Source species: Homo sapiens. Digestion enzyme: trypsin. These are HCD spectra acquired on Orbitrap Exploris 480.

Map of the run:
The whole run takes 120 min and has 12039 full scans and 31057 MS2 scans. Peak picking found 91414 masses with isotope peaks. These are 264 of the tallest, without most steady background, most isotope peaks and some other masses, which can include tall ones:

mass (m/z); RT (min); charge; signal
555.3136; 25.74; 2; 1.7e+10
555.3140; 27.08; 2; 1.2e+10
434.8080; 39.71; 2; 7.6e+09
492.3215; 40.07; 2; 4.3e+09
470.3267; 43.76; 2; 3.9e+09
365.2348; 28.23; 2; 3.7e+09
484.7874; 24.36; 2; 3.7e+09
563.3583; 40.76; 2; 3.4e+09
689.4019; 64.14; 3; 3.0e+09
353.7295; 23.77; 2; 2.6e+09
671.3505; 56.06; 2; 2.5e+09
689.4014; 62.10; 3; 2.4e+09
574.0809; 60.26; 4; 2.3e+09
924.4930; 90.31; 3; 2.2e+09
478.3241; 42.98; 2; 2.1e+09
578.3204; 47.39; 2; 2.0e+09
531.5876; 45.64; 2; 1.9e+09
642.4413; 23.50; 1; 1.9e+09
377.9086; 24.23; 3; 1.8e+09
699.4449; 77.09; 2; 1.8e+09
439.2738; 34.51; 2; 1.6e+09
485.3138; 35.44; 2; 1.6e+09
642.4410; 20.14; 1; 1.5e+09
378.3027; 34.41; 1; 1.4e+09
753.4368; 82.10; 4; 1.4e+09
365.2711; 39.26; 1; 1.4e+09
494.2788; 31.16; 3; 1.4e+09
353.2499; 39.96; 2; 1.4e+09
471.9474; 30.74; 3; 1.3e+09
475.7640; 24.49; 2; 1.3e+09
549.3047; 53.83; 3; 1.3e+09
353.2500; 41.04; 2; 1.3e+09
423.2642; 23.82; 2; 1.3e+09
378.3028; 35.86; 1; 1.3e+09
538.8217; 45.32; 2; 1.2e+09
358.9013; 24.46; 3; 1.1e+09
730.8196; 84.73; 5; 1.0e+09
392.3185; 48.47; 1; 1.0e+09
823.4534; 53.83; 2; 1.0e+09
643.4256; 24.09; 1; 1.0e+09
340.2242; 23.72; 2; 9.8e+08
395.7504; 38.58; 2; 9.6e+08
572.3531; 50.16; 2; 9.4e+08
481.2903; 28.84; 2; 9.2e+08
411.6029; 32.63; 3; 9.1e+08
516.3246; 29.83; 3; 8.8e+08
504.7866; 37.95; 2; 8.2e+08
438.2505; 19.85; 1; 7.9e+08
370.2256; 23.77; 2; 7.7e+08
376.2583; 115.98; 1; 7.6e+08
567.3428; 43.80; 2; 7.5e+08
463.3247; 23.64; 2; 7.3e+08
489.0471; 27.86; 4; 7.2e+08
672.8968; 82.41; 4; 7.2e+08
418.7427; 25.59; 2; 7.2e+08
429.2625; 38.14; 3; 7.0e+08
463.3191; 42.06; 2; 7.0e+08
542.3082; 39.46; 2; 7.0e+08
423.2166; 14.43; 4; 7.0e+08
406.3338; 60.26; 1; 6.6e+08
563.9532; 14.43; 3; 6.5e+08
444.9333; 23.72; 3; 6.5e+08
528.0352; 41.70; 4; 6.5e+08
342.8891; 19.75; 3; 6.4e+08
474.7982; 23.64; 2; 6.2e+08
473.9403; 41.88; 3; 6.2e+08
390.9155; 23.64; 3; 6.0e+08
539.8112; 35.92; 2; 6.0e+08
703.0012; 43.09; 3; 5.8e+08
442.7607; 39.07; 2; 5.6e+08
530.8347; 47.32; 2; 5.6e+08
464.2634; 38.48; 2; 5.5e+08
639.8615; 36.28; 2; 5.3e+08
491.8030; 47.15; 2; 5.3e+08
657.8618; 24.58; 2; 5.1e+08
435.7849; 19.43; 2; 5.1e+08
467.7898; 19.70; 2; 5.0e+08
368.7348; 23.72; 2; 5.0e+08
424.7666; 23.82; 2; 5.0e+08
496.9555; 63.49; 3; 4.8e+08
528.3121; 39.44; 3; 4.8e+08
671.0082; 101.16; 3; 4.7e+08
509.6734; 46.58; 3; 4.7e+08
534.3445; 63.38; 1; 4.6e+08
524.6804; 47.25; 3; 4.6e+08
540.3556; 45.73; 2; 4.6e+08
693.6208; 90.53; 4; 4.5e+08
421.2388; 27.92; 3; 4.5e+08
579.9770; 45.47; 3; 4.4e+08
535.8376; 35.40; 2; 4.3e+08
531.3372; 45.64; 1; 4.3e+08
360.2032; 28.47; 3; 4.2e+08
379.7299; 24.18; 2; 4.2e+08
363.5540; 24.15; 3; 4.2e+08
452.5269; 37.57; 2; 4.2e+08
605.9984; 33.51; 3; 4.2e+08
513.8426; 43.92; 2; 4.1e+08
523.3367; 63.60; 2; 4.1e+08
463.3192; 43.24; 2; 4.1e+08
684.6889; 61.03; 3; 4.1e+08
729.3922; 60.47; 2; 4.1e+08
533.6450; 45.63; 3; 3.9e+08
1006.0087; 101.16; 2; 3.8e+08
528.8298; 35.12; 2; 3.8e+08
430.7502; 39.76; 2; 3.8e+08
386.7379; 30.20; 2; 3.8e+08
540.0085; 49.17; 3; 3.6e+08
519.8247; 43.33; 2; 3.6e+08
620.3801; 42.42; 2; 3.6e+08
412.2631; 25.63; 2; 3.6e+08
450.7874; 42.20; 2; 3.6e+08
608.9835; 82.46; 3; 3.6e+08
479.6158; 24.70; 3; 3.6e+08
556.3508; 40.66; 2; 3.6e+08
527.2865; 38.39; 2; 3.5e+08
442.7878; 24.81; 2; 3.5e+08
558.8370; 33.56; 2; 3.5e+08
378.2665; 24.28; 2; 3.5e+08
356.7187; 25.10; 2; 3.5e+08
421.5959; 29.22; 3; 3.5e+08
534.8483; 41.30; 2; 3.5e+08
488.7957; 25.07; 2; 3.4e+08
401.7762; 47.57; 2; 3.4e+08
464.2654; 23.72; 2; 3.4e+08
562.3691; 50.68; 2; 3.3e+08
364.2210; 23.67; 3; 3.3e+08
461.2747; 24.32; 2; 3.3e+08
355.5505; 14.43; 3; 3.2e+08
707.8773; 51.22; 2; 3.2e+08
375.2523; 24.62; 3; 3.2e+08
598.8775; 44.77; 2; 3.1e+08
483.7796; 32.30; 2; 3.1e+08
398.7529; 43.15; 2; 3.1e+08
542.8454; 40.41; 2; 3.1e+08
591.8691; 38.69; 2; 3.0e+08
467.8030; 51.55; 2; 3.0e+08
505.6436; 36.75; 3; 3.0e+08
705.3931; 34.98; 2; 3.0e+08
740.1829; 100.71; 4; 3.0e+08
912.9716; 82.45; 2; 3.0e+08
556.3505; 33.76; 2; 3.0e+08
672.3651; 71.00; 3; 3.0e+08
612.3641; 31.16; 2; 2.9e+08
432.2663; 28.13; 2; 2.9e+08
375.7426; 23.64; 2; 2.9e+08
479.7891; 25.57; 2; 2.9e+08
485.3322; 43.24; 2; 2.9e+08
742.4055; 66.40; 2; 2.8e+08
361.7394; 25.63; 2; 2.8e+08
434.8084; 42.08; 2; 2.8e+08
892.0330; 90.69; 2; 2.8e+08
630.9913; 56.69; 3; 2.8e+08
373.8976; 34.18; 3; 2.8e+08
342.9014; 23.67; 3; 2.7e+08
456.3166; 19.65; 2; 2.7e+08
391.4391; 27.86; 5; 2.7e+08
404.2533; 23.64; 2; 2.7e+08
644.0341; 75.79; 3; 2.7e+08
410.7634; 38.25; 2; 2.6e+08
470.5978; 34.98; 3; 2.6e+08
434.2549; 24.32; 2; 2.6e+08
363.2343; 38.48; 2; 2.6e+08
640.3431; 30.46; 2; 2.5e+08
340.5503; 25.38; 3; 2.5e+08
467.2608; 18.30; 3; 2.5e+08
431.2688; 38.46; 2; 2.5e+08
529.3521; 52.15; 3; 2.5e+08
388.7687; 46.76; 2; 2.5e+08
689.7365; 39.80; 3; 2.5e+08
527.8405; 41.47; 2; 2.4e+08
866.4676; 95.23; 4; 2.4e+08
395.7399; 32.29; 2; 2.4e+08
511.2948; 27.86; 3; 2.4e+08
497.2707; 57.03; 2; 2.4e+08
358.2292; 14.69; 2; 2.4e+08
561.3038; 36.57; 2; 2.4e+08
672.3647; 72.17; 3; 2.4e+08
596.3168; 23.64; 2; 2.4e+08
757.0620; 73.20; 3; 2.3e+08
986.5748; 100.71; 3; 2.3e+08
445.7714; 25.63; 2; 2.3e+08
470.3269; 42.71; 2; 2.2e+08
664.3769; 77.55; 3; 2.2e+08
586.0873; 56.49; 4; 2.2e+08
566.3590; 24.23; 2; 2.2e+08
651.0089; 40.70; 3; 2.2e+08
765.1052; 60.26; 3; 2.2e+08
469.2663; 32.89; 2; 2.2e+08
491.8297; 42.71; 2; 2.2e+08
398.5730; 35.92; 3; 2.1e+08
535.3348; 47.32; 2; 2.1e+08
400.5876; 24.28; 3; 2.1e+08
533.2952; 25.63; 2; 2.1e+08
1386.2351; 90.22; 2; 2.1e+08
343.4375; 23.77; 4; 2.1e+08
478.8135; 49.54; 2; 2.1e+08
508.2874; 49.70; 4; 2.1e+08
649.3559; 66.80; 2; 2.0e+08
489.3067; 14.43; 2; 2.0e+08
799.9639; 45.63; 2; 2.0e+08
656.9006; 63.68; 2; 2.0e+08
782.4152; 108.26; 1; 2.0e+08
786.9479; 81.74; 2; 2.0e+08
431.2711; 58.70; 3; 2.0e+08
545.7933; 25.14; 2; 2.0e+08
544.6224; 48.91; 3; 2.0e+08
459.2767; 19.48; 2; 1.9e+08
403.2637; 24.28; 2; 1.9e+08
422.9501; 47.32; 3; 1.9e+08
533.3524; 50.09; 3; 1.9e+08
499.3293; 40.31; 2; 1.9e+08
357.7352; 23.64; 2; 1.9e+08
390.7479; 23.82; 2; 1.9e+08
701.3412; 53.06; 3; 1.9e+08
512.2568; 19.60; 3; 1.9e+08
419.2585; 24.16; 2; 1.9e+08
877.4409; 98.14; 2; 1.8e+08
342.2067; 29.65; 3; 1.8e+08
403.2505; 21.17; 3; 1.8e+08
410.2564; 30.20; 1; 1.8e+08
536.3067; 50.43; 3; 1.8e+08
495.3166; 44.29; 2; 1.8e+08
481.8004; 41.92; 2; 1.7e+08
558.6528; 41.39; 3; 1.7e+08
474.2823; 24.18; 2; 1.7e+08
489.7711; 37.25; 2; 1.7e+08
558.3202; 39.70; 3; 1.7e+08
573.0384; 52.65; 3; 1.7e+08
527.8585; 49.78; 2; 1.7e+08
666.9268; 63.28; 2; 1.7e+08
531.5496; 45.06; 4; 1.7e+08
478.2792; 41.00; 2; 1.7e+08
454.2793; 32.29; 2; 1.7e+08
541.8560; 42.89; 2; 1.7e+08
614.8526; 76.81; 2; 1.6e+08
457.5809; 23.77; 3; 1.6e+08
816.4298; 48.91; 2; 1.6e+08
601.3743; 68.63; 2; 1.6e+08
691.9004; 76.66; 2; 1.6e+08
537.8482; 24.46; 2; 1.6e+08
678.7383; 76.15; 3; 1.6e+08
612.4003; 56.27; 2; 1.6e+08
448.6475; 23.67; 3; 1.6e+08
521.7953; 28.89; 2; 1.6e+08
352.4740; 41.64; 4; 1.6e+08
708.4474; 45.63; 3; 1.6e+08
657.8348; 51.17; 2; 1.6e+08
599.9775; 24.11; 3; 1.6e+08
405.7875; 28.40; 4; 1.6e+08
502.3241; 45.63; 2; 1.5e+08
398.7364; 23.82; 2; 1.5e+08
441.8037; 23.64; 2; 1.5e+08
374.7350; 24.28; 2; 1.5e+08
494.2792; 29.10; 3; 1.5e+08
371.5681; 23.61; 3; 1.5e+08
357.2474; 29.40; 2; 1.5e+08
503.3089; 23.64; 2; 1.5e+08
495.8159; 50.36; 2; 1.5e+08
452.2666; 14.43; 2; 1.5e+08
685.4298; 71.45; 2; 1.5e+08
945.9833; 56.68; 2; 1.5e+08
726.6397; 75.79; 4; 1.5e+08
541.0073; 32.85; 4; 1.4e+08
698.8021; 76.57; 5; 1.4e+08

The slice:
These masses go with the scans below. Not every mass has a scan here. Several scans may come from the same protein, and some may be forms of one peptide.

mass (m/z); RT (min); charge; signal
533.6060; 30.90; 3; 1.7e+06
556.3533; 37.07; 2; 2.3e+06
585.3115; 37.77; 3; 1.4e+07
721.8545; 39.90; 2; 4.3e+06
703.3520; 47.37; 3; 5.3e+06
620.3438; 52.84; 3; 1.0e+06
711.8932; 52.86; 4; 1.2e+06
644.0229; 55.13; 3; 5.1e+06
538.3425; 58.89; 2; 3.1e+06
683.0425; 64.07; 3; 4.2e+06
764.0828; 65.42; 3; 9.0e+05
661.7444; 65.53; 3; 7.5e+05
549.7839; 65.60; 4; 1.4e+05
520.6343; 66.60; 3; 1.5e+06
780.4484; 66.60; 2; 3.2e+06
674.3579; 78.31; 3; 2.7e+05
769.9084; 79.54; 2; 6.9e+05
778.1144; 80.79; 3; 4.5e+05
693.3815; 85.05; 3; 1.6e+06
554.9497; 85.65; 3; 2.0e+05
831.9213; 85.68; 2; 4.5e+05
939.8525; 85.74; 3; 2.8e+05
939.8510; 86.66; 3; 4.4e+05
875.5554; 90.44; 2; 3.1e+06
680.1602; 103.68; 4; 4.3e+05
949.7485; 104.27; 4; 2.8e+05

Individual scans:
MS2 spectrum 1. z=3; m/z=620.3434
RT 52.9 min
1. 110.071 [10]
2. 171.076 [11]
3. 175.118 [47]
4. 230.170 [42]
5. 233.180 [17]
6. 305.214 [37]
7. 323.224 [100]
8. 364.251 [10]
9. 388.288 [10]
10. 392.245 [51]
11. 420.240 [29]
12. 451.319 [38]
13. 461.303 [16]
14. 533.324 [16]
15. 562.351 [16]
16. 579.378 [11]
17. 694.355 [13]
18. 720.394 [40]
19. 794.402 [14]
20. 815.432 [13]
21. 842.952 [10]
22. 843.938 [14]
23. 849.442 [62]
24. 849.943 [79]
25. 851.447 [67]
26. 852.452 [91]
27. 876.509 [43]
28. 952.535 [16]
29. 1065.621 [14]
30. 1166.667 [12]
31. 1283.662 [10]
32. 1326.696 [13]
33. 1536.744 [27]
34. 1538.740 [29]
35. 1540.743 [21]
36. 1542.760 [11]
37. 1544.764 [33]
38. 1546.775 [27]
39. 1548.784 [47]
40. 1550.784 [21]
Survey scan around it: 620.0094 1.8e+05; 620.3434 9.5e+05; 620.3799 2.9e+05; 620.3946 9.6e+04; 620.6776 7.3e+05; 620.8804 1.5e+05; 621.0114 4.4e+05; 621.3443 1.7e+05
Fragment annotation:
* 175.118 = y1
* 305.214 = whole tag
* 392.245 = a1
* 420.240 = b1
* 533.324 = b2
* 720.394 = y9^2
* 794.402 = b4
* 842.952 = b9^2
* 952.535 = y5
* 1065.621 = y6
* 1166.667 = y7
* 1326.696 = y8
Best candidate: (+304.21)-DIC(+57.02)TLSEK(+304.21)ER [almost certain, 99%]
From: Albumin (ALB, P02768)

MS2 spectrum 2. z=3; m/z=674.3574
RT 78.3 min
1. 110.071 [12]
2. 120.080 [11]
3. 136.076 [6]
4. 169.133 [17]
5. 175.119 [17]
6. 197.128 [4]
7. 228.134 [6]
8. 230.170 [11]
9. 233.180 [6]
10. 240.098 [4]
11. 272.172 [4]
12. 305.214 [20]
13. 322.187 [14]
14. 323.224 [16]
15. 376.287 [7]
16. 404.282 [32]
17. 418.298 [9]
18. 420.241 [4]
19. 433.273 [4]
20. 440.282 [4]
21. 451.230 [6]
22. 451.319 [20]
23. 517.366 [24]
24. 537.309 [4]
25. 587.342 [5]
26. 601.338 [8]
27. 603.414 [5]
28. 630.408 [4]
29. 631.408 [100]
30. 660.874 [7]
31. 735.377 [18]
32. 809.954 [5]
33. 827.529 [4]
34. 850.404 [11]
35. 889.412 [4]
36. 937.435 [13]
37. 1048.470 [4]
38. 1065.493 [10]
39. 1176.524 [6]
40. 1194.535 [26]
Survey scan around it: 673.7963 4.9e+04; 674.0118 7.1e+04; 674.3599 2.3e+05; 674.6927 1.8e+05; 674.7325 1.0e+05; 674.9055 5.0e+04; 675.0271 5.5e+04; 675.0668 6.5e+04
Fragment annotation:
* 120.080 = Imm-F
* 169.133 = internal PV-CO
* 175.119 = y1
* 197.128 = internal PV
* 228.134 = internal IN
* 305.214 = whole tag
* 322.187 = y2
* 376.287 = a1
* 404.282 = b1
* 451.230 = y3
* 517.366 = b2
* 603.414 = a3
* 631.408 = b3
* 735.377 = y6
* 827.529 = b5
* 850.404 = y7
* 937.435 = y8
* 1048.470 = y9-NH3
* 1065.493 = y9
* 1176.524 = y10-H2O
* 1194.535 = y10
Best candidate: (+304.21)-VINPVEQSDANVEFR [almost certain, 99%]
From: Protein prune homolog 2 (PRUNE2, Q8WUY3)

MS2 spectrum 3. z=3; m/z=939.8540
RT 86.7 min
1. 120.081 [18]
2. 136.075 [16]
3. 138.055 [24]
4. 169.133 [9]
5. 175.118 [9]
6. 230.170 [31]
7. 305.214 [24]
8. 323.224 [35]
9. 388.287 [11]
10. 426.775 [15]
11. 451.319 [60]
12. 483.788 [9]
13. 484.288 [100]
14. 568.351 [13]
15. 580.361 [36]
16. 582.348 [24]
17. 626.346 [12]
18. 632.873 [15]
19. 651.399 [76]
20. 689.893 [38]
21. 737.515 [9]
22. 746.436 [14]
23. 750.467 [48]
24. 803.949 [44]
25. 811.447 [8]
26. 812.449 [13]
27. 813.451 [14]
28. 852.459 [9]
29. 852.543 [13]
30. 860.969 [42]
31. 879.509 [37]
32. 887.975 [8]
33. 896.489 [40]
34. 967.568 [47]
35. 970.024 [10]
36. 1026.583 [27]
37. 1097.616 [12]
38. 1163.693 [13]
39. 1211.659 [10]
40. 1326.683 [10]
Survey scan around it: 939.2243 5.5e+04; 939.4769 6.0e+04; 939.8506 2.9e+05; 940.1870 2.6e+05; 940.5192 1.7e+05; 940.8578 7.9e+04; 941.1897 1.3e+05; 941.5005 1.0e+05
Fragment annotation:
* 120.081 = Imm-F
* 305.214 = whole tag
* 426.775 = b2^2
* 451.319 = y1
* 484.288 = b3^2
* 580.361 = y2
* 582.348 = b5^2
* 632.873 = b6^2
* 651.399 = y3
* 689.893 = b7^2
* 737.515 = b1
* 746.436 = b8^2
* 750.467 = y4
* 803.949 = b9^2
* 852.459 = b10-NH3^2
* 852.543 = b2
* 860.969 = b10^2
* 879.509 = y5
* 887.975 = b11-NH3^2
* 896.489 = b11^2
* 967.568 = b3
* 970.024 = b12^2
* 1026.583 = y6
* 1097.616 = y7
* 1163.693 = b5
* 1211.659 = y8
* 1326.683 = y9
Best candidate: (+304.21)-K(+304.21)DDPVTNLN(+0.98)NAFEVAEK(+304.21) [almost certain, 98%]
From: Alpha-actinin-4 (ACTN4, O43707)

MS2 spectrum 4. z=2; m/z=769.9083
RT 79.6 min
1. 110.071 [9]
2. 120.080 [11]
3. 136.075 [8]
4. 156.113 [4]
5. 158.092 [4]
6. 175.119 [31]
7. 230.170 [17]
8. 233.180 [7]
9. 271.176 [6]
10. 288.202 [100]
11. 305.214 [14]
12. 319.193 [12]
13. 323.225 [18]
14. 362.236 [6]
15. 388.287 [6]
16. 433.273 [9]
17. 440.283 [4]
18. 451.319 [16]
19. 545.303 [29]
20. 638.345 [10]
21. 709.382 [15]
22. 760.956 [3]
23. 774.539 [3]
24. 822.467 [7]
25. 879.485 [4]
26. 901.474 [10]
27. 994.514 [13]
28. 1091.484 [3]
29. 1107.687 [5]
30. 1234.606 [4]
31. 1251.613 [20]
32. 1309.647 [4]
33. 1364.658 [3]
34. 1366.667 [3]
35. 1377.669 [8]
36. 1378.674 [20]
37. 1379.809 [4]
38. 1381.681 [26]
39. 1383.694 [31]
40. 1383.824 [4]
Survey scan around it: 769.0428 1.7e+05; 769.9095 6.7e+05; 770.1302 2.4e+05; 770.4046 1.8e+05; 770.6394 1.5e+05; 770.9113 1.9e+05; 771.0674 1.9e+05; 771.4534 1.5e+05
Fragment annotation:
* 120.080 = Imm-F
* 158.092 = y1-NH3
* 175.119 = y1
* 271.176 = y2-NH3
* 288.202 = y2
* 305.214 = whole tag
* 362.236 = b1
* 545.303 = y5
* 638.345 = b3
* 709.382 = b4
* 822.467 = b5
* 879.485 = b6
* 901.474 = y9
* 994.514 = b7
* 1251.613 = b10
Best candidate: (+304.21)-GFQ(+0.98)ALGDAADIR [almost certain, 98%]
From: Metalloproteinase inhibitor 1 (TIMP1, P01033)

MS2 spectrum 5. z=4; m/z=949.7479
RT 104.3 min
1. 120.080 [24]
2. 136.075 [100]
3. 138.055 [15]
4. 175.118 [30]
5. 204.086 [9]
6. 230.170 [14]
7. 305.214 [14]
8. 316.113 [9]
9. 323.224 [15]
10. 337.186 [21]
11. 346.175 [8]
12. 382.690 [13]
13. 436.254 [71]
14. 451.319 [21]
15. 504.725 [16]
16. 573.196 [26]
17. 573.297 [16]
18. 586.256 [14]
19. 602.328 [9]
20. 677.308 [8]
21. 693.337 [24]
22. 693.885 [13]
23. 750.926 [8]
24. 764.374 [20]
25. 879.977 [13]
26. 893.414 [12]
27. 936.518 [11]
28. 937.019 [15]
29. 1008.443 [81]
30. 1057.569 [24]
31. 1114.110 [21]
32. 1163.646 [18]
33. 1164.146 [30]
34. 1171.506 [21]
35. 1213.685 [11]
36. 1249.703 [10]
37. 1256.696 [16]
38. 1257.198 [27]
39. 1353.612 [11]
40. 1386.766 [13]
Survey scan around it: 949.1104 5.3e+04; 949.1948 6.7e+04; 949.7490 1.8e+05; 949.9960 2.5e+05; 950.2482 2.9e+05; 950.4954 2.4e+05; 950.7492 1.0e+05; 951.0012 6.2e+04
Fragment annotation:
* 136.075 = Imm-Y
* 175.118 = y1
* 305.214 = whole tag
* 316.113 = internal AED
* 436.254 = b1
* 573.196 = internal PC(+57.02)AED
* 573.297 = y5
* 693.337 = b3
* 693.885 = y9^2
* 764.374 = b4
* 879.977 = y12^2
* 893.414 = b5
* 936.518 = y13^2
* 937.019 = y13^2 isotope
* 1008.443 = b6
* 1057.569 = y15^2
* 1114.110 = y16^2
* 1163.646 = y17^2
* 1164.146 = y17^2 isotope
* 1171.506 = b7
* 1249.703 = y8
* 1256.696 = y19^2
* 1257.198 = y19^2 isotope
* 1353.612 = b9-H2O
* 1386.766 = y9
Best candidate: (+304.21)-MPC(+57.02)AEDYLSVVLNQLC(+57.02)VLHE(+14.02)K(+304.21)TPVSDR [highly likely, 85%]
From: Albumin (ALB, P02768)

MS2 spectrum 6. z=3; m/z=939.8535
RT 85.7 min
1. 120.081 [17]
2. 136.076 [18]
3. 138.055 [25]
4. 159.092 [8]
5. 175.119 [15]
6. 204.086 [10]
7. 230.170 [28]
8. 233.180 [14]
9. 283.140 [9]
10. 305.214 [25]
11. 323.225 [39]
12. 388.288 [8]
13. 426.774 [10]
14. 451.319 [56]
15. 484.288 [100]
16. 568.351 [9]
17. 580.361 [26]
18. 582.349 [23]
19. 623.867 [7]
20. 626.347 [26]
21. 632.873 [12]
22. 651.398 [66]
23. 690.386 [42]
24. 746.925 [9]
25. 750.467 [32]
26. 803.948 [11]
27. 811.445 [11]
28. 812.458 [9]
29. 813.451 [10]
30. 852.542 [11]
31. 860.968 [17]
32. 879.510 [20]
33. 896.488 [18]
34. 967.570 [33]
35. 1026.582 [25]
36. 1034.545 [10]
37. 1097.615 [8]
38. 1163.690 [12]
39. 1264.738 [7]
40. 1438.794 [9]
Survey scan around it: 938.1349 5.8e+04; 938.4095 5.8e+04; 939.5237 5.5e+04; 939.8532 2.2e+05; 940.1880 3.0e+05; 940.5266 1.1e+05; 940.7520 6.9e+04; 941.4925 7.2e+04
The same precursor as scan 3. A modification may sit on another residue here, which would move the fragments between the two sites. Recurring here: that scan's b11^2, y1, y2, y3, y4, y5, y6 and y7.
Fragment annotation:
* 120.081 = Imm-F
* 305.214 = whole tag
* 426.774 = b2^2
* 451.319 = y1
* 484.288 = b3^2
* 580.361 = y2
* 582.349 = b5^2
* 623.867 = b6-H2O^2
* 632.873 = b6^2
* 651.398 = y3
* 690.386 = b7^2
* 746.925 = b8^2
* 750.467 = y4
* 803.948 = b9^2
* 852.542 = b2
* 860.968 = b10^2
* 879.510 = y5
* 896.488 = b11^2
* 967.570 = b3
* 1026.582 = y6
* 1034.545 = b13^2
* 1097.615 = y7
* 1163.690 = b5
* 1264.738 = b6
* 1438.794 = y10
Best candidate: (+304.21)-K(+304.21)DDPVTN(+0.98)LNNAFEVAEK(+304.21) [almost certain, 99%]
From: Alpha-actinin-4 (ACTN4, O43707)

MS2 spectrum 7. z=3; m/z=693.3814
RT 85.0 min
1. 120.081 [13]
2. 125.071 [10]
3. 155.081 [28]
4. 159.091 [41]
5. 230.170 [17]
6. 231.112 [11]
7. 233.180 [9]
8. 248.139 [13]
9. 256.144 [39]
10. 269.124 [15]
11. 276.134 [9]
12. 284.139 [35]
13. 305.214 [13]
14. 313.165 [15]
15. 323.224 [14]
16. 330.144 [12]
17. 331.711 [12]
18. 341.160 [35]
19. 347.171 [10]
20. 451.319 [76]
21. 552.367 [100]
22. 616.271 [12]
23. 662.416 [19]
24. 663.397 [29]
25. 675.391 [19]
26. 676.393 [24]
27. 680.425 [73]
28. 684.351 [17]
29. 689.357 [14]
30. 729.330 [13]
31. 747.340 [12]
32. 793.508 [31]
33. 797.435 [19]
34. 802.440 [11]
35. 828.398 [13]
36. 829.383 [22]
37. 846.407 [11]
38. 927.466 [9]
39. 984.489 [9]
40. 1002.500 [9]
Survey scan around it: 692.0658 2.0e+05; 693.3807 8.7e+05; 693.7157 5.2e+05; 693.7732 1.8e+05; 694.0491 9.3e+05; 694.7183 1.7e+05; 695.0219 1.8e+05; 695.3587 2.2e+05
Fragment annotation:
* 120.081 = Imm-F
* 155.081 = internal GP
* 159.091 = Imm-W
* 248.139 = a2
* 256.144 = internal PW-CO
* 276.134 = b2
* 284.139 = internal PW
* 305.214 = whole tag
* 330.144 = b3-NH3
* 331.711 = y3-H2O^2
* 341.160 = internal GPW
* 347.171 = b3
* 451.319 = y1
* 552.367 = y2
* 616.271 = b6-NH3
* 662.416 = y3-H2O
* 663.397 = y3-NH3
* 680.425 = y3
* 729.330 = b7-H2O
* 747.340 = b7
* 793.508 = y4
* 828.398 = b8-H2O
* 829.383 = b8-NH3
* 846.407 = b8
* 927.466 = b9-H2O
* 984.489 = b10-H2O
* 1002.500 = b10
Best candidate: QFASQANVVGPWIQTK(+304.21) [almost certain, 99%]
From: Alpha-actinin-4 (ACTN4, O43707)

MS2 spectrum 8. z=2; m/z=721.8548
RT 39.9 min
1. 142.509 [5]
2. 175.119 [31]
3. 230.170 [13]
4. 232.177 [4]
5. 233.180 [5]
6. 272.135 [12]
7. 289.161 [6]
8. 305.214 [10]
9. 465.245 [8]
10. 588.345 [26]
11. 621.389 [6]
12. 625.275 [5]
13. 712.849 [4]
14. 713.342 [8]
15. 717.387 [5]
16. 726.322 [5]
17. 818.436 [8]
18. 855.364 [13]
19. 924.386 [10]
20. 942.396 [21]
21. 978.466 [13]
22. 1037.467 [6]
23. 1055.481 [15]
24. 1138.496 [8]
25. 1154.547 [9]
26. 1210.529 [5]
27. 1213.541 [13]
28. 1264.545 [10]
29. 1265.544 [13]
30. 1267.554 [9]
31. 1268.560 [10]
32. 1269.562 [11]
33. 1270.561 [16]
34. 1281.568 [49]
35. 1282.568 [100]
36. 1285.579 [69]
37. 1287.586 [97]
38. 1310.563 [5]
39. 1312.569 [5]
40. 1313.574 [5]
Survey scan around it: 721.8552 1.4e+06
Fragment annotation:
* 175.119 = y1
* 272.135 = y2-NH3
* 289.161 = y2
* 305.214 = whole tag
* 465.245 = b1
* 588.345 = y5
* 625.275 = b2
* 712.849 = precursor-H2O^2
* 713.342 = precursor-NH3^2
* 717.387 = y6
* 726.322 = b3
* 818.436 = y7
* 855.364 = b4
* 924.386 = b5-H2O
* 942.396 = b5
* 978.466 = y8
* 1037.467 = b6-H2O
* 1055.481 = b6
* 1154.547 = b7
Best candidate: (+304.21)-C(+57.02)C(+57.02)TESLVNR [almost certain, 99%]
From: Albumin (ALB, P02768)

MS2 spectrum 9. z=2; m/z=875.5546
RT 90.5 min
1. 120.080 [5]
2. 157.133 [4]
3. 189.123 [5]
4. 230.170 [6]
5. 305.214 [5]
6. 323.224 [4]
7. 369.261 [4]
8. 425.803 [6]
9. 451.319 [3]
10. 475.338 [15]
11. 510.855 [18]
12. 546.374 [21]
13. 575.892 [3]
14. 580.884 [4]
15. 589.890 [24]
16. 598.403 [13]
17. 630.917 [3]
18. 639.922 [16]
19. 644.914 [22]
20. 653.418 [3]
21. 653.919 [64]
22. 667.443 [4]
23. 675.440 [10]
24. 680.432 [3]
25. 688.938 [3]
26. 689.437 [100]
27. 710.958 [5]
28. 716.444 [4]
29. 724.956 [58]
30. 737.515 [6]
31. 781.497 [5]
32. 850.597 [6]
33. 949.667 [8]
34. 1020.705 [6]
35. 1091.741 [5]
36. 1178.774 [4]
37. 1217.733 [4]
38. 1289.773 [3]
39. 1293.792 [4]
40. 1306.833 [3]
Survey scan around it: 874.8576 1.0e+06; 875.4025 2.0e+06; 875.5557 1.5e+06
Fragment annotation:
* 189.123 = y2
* 305.214 = whole tag
* 580.884 = b6-H2O^2
* 589.890 = b6^2
* 644.914 = b7-H2O^2
* 653.919 = b7^2
* 680.432 = b8-H2O^2
* 689.437 = b8^2
* 716.444 = b9-NH3^2
* 724.956 = b9^2
* 737.515 = b1
* 781.497 = b10^2
* 850.597 = b2
* 949.667 = b3
* 1020.705 = b4
* 1091.741 = b5
* 1178.774 = b6
* 1306.833 = b7
Best candidate: (+304.21)-K(+304.21)LVAASQAALGL [almost certain, 99%]
From: Albumin (ALB, P02768)

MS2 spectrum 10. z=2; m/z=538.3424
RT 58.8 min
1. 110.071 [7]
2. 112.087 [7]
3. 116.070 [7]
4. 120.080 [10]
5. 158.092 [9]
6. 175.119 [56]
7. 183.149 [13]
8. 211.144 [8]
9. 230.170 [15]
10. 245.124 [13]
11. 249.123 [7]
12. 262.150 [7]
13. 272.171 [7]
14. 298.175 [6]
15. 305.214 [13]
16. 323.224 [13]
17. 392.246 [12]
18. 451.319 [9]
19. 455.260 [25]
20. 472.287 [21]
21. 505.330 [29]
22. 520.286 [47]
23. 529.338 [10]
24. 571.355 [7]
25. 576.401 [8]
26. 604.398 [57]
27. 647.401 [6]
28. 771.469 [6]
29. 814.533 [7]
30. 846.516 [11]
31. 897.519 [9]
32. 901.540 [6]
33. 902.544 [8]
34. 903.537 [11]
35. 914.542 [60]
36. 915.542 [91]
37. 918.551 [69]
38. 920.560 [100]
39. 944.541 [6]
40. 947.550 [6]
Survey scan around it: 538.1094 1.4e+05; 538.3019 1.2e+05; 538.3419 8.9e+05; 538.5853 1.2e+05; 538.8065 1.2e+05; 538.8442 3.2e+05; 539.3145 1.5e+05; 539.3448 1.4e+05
Fragment annotation:
* 112.087 = Imm-R-NH3
* 158.092 = y1-NH3
* 175.119 = y1
* 245.124 = y2-NH3
* 262.150 = y2
* 298.175 = internal PIS
* 305.214 = whole tag
* 392.246 = b1
* 455.260 = y4-NH3
* 472.287 = y4
* 505.330 = b2
* 529.338 = precursor-H2O^2
* 571.355 = y5
* 576.401 = a3
* 604.398 = b3
* 814.533 = b5
Best candidate: (+304.21)-SIVPISR [almost certain, 98%]
From: Protein XRP2 (RP2, O75695)

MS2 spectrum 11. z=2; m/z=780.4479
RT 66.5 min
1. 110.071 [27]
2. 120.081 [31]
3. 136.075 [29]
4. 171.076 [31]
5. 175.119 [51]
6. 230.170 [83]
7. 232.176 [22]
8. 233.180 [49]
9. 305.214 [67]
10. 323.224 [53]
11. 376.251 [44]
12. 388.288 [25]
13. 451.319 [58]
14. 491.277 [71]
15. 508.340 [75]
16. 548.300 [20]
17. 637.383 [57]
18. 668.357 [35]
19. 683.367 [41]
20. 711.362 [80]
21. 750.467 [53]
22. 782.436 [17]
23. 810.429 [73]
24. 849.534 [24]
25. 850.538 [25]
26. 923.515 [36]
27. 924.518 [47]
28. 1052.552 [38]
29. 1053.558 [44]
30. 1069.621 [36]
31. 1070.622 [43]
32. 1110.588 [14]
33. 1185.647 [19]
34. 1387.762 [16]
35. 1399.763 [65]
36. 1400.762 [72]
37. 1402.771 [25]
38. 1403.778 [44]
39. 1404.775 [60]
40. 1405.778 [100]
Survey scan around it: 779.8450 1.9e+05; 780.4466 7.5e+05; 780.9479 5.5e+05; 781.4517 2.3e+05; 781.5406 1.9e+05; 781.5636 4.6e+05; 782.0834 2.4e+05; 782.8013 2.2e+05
Fragment annotation:
* 136.075 = Imm-Y
* 305.214 = whole tag
* 376.251 = b1
* 451.319 = y1
* 491.277 = b2
* 508.340 = y2
* 548.300 = b3
* 637.383 = y3
* 683.367 = a4
* 711.362 = b4
* 750.467 = y4
* 782.436 = a5
* 810.429 = b5
* 849.534 = y5
* 850.538 = y5 isotope
* 923.515 = b6
* 1052.552 = b7
* 1053.558 = b7 isotope
* 1069.621 = y7
* 1070.622 = y7 isotope
Best candidate: (+304.21)-ADGYVLEGK(+304.21) [almost certain, 99%]
From: Small ribosomal subunit protein eS8 (RPS8, P62241)

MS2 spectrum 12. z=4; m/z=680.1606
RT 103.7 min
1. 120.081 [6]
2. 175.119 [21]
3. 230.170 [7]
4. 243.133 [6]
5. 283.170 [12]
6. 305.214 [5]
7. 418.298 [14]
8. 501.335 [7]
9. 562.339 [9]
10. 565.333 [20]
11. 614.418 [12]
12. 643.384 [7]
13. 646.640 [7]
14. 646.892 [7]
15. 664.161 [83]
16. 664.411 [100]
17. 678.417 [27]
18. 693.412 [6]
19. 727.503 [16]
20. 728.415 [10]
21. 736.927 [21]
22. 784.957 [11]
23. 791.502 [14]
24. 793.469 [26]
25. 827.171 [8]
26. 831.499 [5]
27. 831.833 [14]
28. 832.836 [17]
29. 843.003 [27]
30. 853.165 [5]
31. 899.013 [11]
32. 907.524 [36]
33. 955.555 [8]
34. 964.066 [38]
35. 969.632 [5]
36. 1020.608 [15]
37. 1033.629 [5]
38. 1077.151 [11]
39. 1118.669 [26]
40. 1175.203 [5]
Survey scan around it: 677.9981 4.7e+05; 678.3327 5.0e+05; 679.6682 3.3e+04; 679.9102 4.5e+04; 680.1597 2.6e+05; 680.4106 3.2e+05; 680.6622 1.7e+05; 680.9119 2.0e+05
Fragment annotation:
* 175.119 = y1
* 243.133 = internal LE
* 305.214 = whole tag
* 418.298 = b1
* 501.335 = b2-CH4SO
* 562.339 = y12^3
* 565.333 = b2
* 614.418 = b3-CH4SO
* 664.161 = precursor-CH4SO^4
* 664.411 = precursor-CH4SO^4 isotope
* 678.417 = b3
* 693.412 = y9^2
* 727.503 = b4-CH4SO
* 728.415 = y10-NH3^2
* 736.927 = y10^2
* 784.957 = y11-NH3^2
* 791.502 = b4
* 793.469 = y11^2
* 843.003 = y12^2
* 899.013 = y13-NH3^2
* 907.524 = y13^2
* 955.555 = y14-NH3^2
* 964.066 = y14^2
* 969.632 = b6-CH4SO
* 1020.608 = y15^2
* 1033.629 = b6
* 1077.151 = y16^2
Best candidate: (+304.21)-LM(+15.99)LLLEVISGERLPK(+304.21)PER [almost certain, 99%]
From: Alpha-actinin-4 (ACTN4, O43707)

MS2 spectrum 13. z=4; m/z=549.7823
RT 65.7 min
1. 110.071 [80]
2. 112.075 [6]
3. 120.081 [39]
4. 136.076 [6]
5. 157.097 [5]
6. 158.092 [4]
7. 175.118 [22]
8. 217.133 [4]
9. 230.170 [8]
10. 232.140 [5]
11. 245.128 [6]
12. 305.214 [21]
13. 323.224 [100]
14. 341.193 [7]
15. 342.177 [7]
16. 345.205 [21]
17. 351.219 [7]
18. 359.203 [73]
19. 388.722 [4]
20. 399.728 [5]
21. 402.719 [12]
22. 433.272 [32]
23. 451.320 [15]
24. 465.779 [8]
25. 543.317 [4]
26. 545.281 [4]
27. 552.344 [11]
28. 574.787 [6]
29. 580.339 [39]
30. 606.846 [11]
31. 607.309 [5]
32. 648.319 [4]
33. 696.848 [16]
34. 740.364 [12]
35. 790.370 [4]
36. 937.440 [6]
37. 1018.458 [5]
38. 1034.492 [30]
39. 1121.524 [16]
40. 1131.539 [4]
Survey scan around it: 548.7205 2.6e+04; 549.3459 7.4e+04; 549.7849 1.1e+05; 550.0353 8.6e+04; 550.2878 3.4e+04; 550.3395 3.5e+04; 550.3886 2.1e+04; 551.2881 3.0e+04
Fragment annotation:
* 110.071 = Imm-H
* 120.081 = Imm-F
* 158.092 = y1-NH3
* 175.118 = y1
* 217.133 = internal PF-CO
* 245.128 = internal PF
* 305.214 = whole tag
* 341.193 = y3-H2O
* 342.177 = y3-NH3
* 359.203 = y3
* 402.719 = b4^2
* 433.272 = b1
* 545.281 = precursor-H2O^4
* 552.344 = a2
* 574.787 = y9^2
* 580.339 = b2
* 648.319 = y10^2
* 696.848 = y11^2
* 740.364 = y12^2
* 1018.458 = y8-NH3
* 1131.539 = y9-NH3
Best candidate: (+304.21)-QFHSPFIFREEDPSR [almost certain, 99%]
From: Integrin alpha-11 (ITGA11, Q9UKX5)

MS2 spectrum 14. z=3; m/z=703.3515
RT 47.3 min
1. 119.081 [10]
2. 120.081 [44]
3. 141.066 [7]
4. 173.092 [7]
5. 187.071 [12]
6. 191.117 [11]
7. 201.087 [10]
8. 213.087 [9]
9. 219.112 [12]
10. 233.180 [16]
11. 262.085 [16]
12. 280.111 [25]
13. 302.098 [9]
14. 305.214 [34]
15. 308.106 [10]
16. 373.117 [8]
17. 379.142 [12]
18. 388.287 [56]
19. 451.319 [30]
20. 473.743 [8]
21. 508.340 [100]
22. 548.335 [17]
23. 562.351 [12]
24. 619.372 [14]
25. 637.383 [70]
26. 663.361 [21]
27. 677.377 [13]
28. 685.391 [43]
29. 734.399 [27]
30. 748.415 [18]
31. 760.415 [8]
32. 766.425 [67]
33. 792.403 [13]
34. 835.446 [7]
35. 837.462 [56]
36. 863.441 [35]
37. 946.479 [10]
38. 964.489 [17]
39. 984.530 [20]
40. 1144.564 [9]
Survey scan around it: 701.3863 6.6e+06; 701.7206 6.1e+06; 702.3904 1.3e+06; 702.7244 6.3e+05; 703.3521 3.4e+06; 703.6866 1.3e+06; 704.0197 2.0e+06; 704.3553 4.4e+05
Fragment annotation:
* 120.081 = Imm-F
* 173.092 = internal AE-CO
* 187.071 = b2
* 191.117 = internal FA-CO
* 201.087 = internal AE
* 219.112 = internal FA
* 262.085 = internal TC(+57.02)
* 280.111 = internal C(+57.02)F-CO
* 302.098 = b3
* 305.214 = whole tag
* 308.106 = internal C(+57.02)F
* 379.142 = internal C(+57.02)FA
* 451.319 = y1
* 473.743 = b6-H2O^2
* 508.340 = y2
* 548.335 = internal DK(+304.21)
* 562.351 = internal K(+304.21)E
* 619.372 = y3-H2O
* 637.383 = y3
* 663.361 = internal DDK(+304.21)
* 677.377 = internal DK(+304.21)E
* 734.399 = b4
* 748.415 = y4-H2O
* 766.425 = y4
* 792.403 = internal DDK(+304.21)E
* 835.446 = a5
* 837.462 = y5
* 863.441 = b5
* 946.479 = b6-H2O
* 964.489 = b6
* 984.530 = y6
* 1144.564 = y7
Best candidate: ADDK(+304.21)ETC(+57.02)FAEEGK(+304.21) [almost certain, 99%]
From: Albumin (ALB, P02768)

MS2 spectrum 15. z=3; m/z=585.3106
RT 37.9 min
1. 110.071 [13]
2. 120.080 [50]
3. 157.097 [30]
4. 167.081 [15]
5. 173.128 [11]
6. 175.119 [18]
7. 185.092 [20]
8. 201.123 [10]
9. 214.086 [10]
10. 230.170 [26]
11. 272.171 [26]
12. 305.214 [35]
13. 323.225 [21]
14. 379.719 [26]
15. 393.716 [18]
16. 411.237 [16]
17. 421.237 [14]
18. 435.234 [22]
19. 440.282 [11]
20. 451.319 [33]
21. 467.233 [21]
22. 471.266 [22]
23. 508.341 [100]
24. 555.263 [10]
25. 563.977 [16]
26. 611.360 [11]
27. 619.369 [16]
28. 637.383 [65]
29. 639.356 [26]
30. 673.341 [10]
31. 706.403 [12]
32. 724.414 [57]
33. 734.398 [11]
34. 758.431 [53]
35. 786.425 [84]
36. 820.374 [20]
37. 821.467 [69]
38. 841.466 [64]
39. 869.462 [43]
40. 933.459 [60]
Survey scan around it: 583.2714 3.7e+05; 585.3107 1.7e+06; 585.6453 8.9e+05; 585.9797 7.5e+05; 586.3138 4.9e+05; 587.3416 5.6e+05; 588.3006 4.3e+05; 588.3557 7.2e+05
Fragment annotation:
* 120.080 = Imm-F
* 157.097 = internal PS-CO
* 167.081 = internal PS-H2O
* 173.128 = a2
* 185.092 = internal PS
* 201.123 = b2
* 305.214 = whole tag
* 393.716 = b7^2
* 411.237 = y5^2
* 451.319 = y1
* 467.233 = b8^2
* 471.266 = b4
* 508.341 = y2
* 563.977 = precursor-CH4SO^3
* 611.360 = a6
* 619.369 = y3-H2O
* 637.383 = y3
* 639.356 = b6
* 706.403 = y4-H2O
* 724.414 = y4
* 758.431 = a7
* 786.425 = b7
* 821.467 = y5
* 869.462 = b8-CH4SO
* 933.459 = b8
Best candidate: LSNRPAFM(+15.99)PSEGK(+304.21) [highly likely, 85%]; alternatively ISNRPAFM(+15.99)PSEGK(+304.21) [less likely, 15%]
Mass alone cannot separate the I and L versions.
From: Alpha-actinin-4 (ACTN4, O43707) (or a close relative)

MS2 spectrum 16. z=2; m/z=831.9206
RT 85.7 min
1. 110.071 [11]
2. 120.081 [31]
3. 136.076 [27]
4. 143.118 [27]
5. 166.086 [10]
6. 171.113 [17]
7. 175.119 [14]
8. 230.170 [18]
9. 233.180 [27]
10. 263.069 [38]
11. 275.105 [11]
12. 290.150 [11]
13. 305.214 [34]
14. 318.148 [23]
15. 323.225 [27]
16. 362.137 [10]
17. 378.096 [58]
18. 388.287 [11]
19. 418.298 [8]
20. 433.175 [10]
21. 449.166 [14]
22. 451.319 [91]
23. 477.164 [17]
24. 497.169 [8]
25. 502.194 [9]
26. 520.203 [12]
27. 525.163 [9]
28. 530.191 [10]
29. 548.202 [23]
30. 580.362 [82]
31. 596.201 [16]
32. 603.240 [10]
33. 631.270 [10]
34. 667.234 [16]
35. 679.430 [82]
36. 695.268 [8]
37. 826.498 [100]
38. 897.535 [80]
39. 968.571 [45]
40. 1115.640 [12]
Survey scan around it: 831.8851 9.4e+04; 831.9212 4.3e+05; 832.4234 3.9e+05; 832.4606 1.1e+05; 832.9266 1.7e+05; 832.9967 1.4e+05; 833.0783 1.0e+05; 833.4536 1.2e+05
Fragment annotation:
* 120.081 = Imm-F
* 143.118 = a2
* 171.113 = b2
* 263.069 = internal M(+15.99)D
* 290.150 = a3
* 305.214 = whole tag
* 318.148 = b3
* 362.137 = internal VM(+15.99)D
* 378.096 = internal M(+15.99)DD
* 433.175 = b4
* 449.166 = internal DDFA
* 451.319 = y1
* 477.164 = internal VM(+15.99)DD
* 520.203 = a5
* 525.163 = internal M(+15.99)DDF
* 530.191 = b5-H2O
* 548.202 = b5
* 580.362 = y2
* 631.270 = b6-CH4SO
* 679.430 = y3
* 695.268 = b6
* 826.498 = y4
* 897.535 = y5
* 968.571 = y6
* 1115.640 = y7
Best candidate: AVM(+15.99)DDFAAFVEK(+304.21) [almost certain, 99%]
From: Albumin (ALB, P02768)

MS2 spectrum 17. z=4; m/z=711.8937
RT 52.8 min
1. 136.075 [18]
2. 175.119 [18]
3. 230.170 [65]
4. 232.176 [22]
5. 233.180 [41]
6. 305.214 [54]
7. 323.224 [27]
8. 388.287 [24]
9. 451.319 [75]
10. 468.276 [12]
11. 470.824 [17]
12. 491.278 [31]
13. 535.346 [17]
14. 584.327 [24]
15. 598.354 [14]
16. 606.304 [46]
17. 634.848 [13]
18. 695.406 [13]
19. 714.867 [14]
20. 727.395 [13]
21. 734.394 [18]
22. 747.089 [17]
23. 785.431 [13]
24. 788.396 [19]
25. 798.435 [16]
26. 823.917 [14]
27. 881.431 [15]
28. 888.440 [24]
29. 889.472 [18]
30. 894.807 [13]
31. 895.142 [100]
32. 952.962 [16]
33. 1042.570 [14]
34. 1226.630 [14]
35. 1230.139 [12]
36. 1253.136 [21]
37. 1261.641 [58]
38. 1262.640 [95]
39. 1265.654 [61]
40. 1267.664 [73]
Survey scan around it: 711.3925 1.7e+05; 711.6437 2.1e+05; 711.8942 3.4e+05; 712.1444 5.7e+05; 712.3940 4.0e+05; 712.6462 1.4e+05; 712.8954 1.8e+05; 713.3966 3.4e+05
Fragment annotation:
* 305.214 = whole tag
* 451.319 = y1
* 470.824 = y3^2
* 491.278 = b2
* 535.346 = y4^2
* 584.327 = b5^2
* 606.304 = b3
* 634.848 = b6^2
* 714.867 = b7^2
* 747.089 = y11^3
* 785.431 = y12^3
* 788.396 = b8^2
* 823.917 = b9^2
* 888.440 = b10^2
* 952.962 = b11^2
Best candidate: (+304.21)-ADDK(+304.21)ETC(+57.02)FAEEGK(+304.21)K(+304.21) [almost certain, 99%]
From: Albumin (ALB, P02768)

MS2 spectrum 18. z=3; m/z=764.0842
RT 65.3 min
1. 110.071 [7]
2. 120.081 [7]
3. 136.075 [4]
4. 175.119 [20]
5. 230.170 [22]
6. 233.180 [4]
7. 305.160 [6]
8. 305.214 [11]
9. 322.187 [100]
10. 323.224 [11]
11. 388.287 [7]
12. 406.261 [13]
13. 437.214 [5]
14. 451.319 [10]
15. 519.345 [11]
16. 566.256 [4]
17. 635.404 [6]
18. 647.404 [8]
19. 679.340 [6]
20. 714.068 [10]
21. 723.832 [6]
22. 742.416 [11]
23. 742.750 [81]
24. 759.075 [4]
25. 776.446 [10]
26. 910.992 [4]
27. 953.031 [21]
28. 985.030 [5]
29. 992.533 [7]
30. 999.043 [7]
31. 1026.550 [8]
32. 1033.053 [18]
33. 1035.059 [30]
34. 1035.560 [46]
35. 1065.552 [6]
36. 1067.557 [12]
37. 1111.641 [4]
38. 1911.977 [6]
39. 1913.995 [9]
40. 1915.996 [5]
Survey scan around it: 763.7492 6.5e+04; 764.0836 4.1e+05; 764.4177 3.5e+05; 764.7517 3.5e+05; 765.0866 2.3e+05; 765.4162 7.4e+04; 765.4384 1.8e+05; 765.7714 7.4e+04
Fragment annotation:
* 120.081 = Imm-F
* 175.119 = y1
* 305.160 = y2-NH3
* 305.214 = whole tag
* 322.187 = y2
* 406.261 = b1
* 437.214 = y3
* 519.345 = b2
* 566.256 = y4
* 647.404 = b3
* 679.340 = y5
* 742.750 = precursor-CH4SO^3
* 776.446 = b4
* 985.030 = b11^2
* 1111.641 = y6
Best candidate: (+304.21)-TIQEM(+15.99)QQK(+304.21)LEDFR [almost certain, 99%]
From: Alpha-actinin-4 (ACTN4, O43707)

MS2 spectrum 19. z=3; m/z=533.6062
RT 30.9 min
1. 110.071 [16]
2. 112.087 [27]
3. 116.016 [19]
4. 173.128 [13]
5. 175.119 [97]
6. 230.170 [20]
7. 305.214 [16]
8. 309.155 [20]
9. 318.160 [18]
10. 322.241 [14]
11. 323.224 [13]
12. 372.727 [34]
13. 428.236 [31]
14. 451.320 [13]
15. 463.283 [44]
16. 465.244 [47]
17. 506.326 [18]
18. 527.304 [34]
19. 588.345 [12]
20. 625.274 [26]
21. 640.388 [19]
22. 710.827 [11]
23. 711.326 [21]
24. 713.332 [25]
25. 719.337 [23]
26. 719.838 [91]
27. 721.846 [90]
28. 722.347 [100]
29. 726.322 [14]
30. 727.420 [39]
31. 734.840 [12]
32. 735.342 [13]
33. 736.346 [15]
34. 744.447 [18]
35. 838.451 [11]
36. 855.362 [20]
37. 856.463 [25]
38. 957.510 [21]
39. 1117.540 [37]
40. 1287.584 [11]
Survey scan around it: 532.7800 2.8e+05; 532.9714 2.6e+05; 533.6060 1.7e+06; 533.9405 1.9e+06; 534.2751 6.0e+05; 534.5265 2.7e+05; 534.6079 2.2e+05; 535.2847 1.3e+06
Compared with scan 8, this peptide measures about 156.10 Da heavier. Recurring here: that scan's b1, b2, b3, b4 and y1. Moved by the same mass: scan 8's y5 to 744.447 (y6 here).
Fragment annotation:
* 112.087 = Imm-R-NH3
* 175.119 = y1
* 305.214 = whole tag
* 372.727 = y6^2
* 428.236 = y3-NH3
* 465.244 = b1
* 527.304 = y4-NH3
* 625.274 = b2
* 640.388 = y5-NH3
* 726.322 = b3
* 727.420 = y6-NH3
* 744.447 = y6
* 855.362 = b4
* 856.463 = y7-NH3
* 957.510 = y8-NH3
* 1117.540 = y9-NH3
Best candidate: (+304.21)-C(+57.02)C(+57.02)TESLVNRR [almost certain, 99%]
From: Albumin (ALB, P02768)

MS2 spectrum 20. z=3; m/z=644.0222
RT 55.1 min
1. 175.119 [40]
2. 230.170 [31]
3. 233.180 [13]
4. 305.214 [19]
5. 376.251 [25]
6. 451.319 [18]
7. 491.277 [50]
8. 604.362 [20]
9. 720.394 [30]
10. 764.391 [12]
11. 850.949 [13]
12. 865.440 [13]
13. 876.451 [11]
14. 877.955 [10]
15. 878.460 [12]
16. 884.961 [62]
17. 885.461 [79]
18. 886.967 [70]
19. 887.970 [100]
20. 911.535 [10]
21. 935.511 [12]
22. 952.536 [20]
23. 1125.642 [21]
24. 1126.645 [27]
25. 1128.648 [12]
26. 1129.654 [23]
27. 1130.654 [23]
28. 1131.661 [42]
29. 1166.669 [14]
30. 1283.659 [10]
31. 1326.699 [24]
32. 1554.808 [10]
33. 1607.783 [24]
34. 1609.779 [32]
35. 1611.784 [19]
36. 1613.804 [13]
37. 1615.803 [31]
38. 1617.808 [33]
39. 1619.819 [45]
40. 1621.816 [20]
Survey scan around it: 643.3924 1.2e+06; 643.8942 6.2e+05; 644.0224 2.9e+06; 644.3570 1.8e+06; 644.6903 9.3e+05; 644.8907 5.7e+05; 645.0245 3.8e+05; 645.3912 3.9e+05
Against scan 1, this peptide measures about 71.04 Da heavier. Recurring here: scan 1's y1, y5, y7, y8 and y9^2. Moved by the same mass: that scan's b1 to 491.277 (b2 here), b2 to 604.362 (b3 here), b4 to 865.440 (b5 here).
Fragment annotation:
* 175.119 = y1
* 305.214 = whole tag
* 376.251 = b1
* 491.277 = b2
* 604.362 = b3
* 720.394 = y9^2
* 764.391 = b4
* 865.440 = b5
* 935.511 = y5-NH3
* 952.536 = y5
* 1166.669 = y7
* 1326.699 = y8
* 1554.808 = y10
Best candidate: (+304.21)-ADIC(+57.02)TLSEK(+304.21)ER [almost certain, 99%]
From: Albumin (ALB, P02768)

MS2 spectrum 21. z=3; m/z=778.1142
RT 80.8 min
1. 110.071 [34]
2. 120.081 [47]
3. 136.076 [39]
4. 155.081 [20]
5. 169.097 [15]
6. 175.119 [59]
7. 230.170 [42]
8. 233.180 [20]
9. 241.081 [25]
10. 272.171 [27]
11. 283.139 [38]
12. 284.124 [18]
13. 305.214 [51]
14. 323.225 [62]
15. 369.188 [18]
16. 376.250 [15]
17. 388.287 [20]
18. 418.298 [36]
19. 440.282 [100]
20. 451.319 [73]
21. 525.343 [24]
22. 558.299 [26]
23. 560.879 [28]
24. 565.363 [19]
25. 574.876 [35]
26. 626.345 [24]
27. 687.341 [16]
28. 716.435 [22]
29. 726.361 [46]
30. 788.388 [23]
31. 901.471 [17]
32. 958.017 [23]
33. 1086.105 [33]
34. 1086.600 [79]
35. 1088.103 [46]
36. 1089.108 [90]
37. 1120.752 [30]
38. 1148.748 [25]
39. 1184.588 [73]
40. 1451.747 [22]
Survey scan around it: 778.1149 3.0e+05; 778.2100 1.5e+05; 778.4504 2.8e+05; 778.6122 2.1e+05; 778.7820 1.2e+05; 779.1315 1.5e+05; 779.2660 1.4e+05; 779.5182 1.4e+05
Fragment annotation:
* 175.119 = y1
* 284.124 = internal PGE
* 305.214 = whole tag
* 369.188 = y3-NH3
* 418.298 = b1
* 525.343 = b7^2
* 558.299 = y5
* 574.876 = b8^2
* 687.341 = y6
* 716.435 = b11^2
* 788.388 = y7
* 901.471 = y8
* 958.017 = y18^2
* 1120.752 = a8
* 1148.748 = b8
* 1184.588 = y11
* 1451.747 = y14
Best candidate: (+304.21)-LPRPLPAVPGELTEATPNR [almost certain, 99%]
From: Alpha-N-acetylglucosaminidase (NAGLU, P54802)

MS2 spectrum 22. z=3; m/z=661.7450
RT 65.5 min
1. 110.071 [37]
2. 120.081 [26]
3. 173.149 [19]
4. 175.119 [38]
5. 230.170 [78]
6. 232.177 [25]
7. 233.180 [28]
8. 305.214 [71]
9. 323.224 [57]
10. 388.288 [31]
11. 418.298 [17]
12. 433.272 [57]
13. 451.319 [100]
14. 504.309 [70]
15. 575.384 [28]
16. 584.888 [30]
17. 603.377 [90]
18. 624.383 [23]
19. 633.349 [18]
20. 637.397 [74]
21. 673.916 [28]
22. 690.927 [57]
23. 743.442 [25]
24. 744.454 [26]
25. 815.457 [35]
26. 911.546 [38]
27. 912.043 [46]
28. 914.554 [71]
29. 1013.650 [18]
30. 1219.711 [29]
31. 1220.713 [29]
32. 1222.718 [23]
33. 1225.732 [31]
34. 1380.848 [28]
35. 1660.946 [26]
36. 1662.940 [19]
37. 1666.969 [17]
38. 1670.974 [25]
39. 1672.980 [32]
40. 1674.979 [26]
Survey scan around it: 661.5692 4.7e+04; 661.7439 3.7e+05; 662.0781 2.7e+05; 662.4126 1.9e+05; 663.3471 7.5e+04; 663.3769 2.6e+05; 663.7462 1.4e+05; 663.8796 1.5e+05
Fragment annotation:
* 305.214 = whole tag
* 433.272 = b1
* 451.319 = y1
* 504.309 = b2
* 575.384 = a3
* 584.888 = y4^2
* 603.377 = b3
* 624.383 = b6^2
* 637.397 = y2
* 673.916 = b7^2
* 690.927 = y6^2
* 744.454 = internal VPDK(+304.21)
* 815.457 = b5
* 1380.848 = y6
Best candidate: (+304.21)-QAVPDK(+304.21)VWK(+304.21) [almost certain, 99%]
From: Cadherin-13 (CDH13, P55290)

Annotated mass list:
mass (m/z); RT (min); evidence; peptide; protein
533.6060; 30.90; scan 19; (+304.21)-C(+57.02)C(+57.02)TESLVNRR; ALB
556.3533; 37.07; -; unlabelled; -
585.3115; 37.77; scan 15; LSNRPAFM(+15.99)PSEGK(+304.21); ACTN4 (or a close relative)
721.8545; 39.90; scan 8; (+304.21)-C(+57.02)C(+57.02)TESLVNR; ALB
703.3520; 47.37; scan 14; ADDK(+304.21)ETC(+57.02)FAEEGK(+304.21); ALB
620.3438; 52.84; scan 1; (+304.21)-DIC(+57.02)TLSEK(+304.21)ER; ALB
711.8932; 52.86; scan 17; (+304.21)-ADDK(+304.21)ETC(+57.02)FAEEGK(+304.21)K(+304.21); ALB
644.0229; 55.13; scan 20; (+304.21)-ADIC(+57.02)TLSEK(+304.21)ER; ALB
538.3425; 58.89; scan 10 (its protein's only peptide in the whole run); (+304.21)-SIVPISR; RP2 (rests on one peptide)
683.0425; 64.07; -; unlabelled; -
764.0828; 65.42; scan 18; (+304.21)-TIQEM(+15.99)QQK(+304.21)LEDFR; ACTN4
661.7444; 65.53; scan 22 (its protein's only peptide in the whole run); (+304.21)-QAVPDK(+304.21)VWK(+304.21); CDH13 (rests on one peptide)
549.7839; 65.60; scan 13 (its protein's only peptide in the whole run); (+304.21)-QFHSPFIFREEDPSR; ITGA11 (rests on one peptide)
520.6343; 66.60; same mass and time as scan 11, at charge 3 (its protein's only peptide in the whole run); (+304.21)-ADGYVLEGK(+304.21); RPS8 (rests on one peptide)
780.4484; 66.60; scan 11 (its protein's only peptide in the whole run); (+304.21)-ADGYVLEGK(+304.21); RPS8 (rests on one peptide)
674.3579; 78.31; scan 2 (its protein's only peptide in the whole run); (+304.21)-VINPVEQSDANVEFR; PRUNE2 (rests on one peptide)
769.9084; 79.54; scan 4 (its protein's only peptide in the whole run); (+304.21)-GFQ(+0.98)ALGDAADIR; TIMP1 (rests on one peptide)
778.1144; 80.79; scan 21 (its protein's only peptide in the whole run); (+304.21)-LPRPLPAVPGELTEATPNR; NAGLU (rests on one peptide)
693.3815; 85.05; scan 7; QFASQANVVGPWIQTK(+304.21); ACTN4
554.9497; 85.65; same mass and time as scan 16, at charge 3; AVM(+15.99)DDFAAFVEK(+304.21); ALB
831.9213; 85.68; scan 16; AVM(+15.99)DDFAAFVEK(+304.21); ALB
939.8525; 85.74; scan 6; (+304.21)-K(+304.21)DDPVTN(+0.98)LNNAFEVAEK(+304.21); ACTN4
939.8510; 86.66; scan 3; (+304.21)-K(+304.21)DDPVTNLN(+0.98)NAFEVAEK(+304.21); ACTN4
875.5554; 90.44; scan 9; (+304.21)-K(+304.21)LVAASQAALGL; ALB
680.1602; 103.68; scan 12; (+304.21)-LM(+15.99)LLLEVISGERLPK(+304.21)PER; ACTN4
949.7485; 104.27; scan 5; (+304.21)-MPC(+57.02)AEDYLSVVLNQLC(+57.02)VLHE(+14.02)K(+304.21)TPVSDR; ALB

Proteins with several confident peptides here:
- Scans 1, 5, 8, 9, 14, 16, 17, 19 and 20: 9 peptides of Albumin (ALB, P02768). These scans cover residues 470-496, 500-509, 535-545, 570-581 and 585-609 of its 609 residues.
- Scans 3, 6, 7, 12, 15 and 18: 5 peptides of Alpha-actinin-4 (ACTN4, O43707). These scans cover residues 84-101, 217-233, 324-336, 366-378 and 653-668 of its 911 residues. 1 of the peptides could also come from a close relative.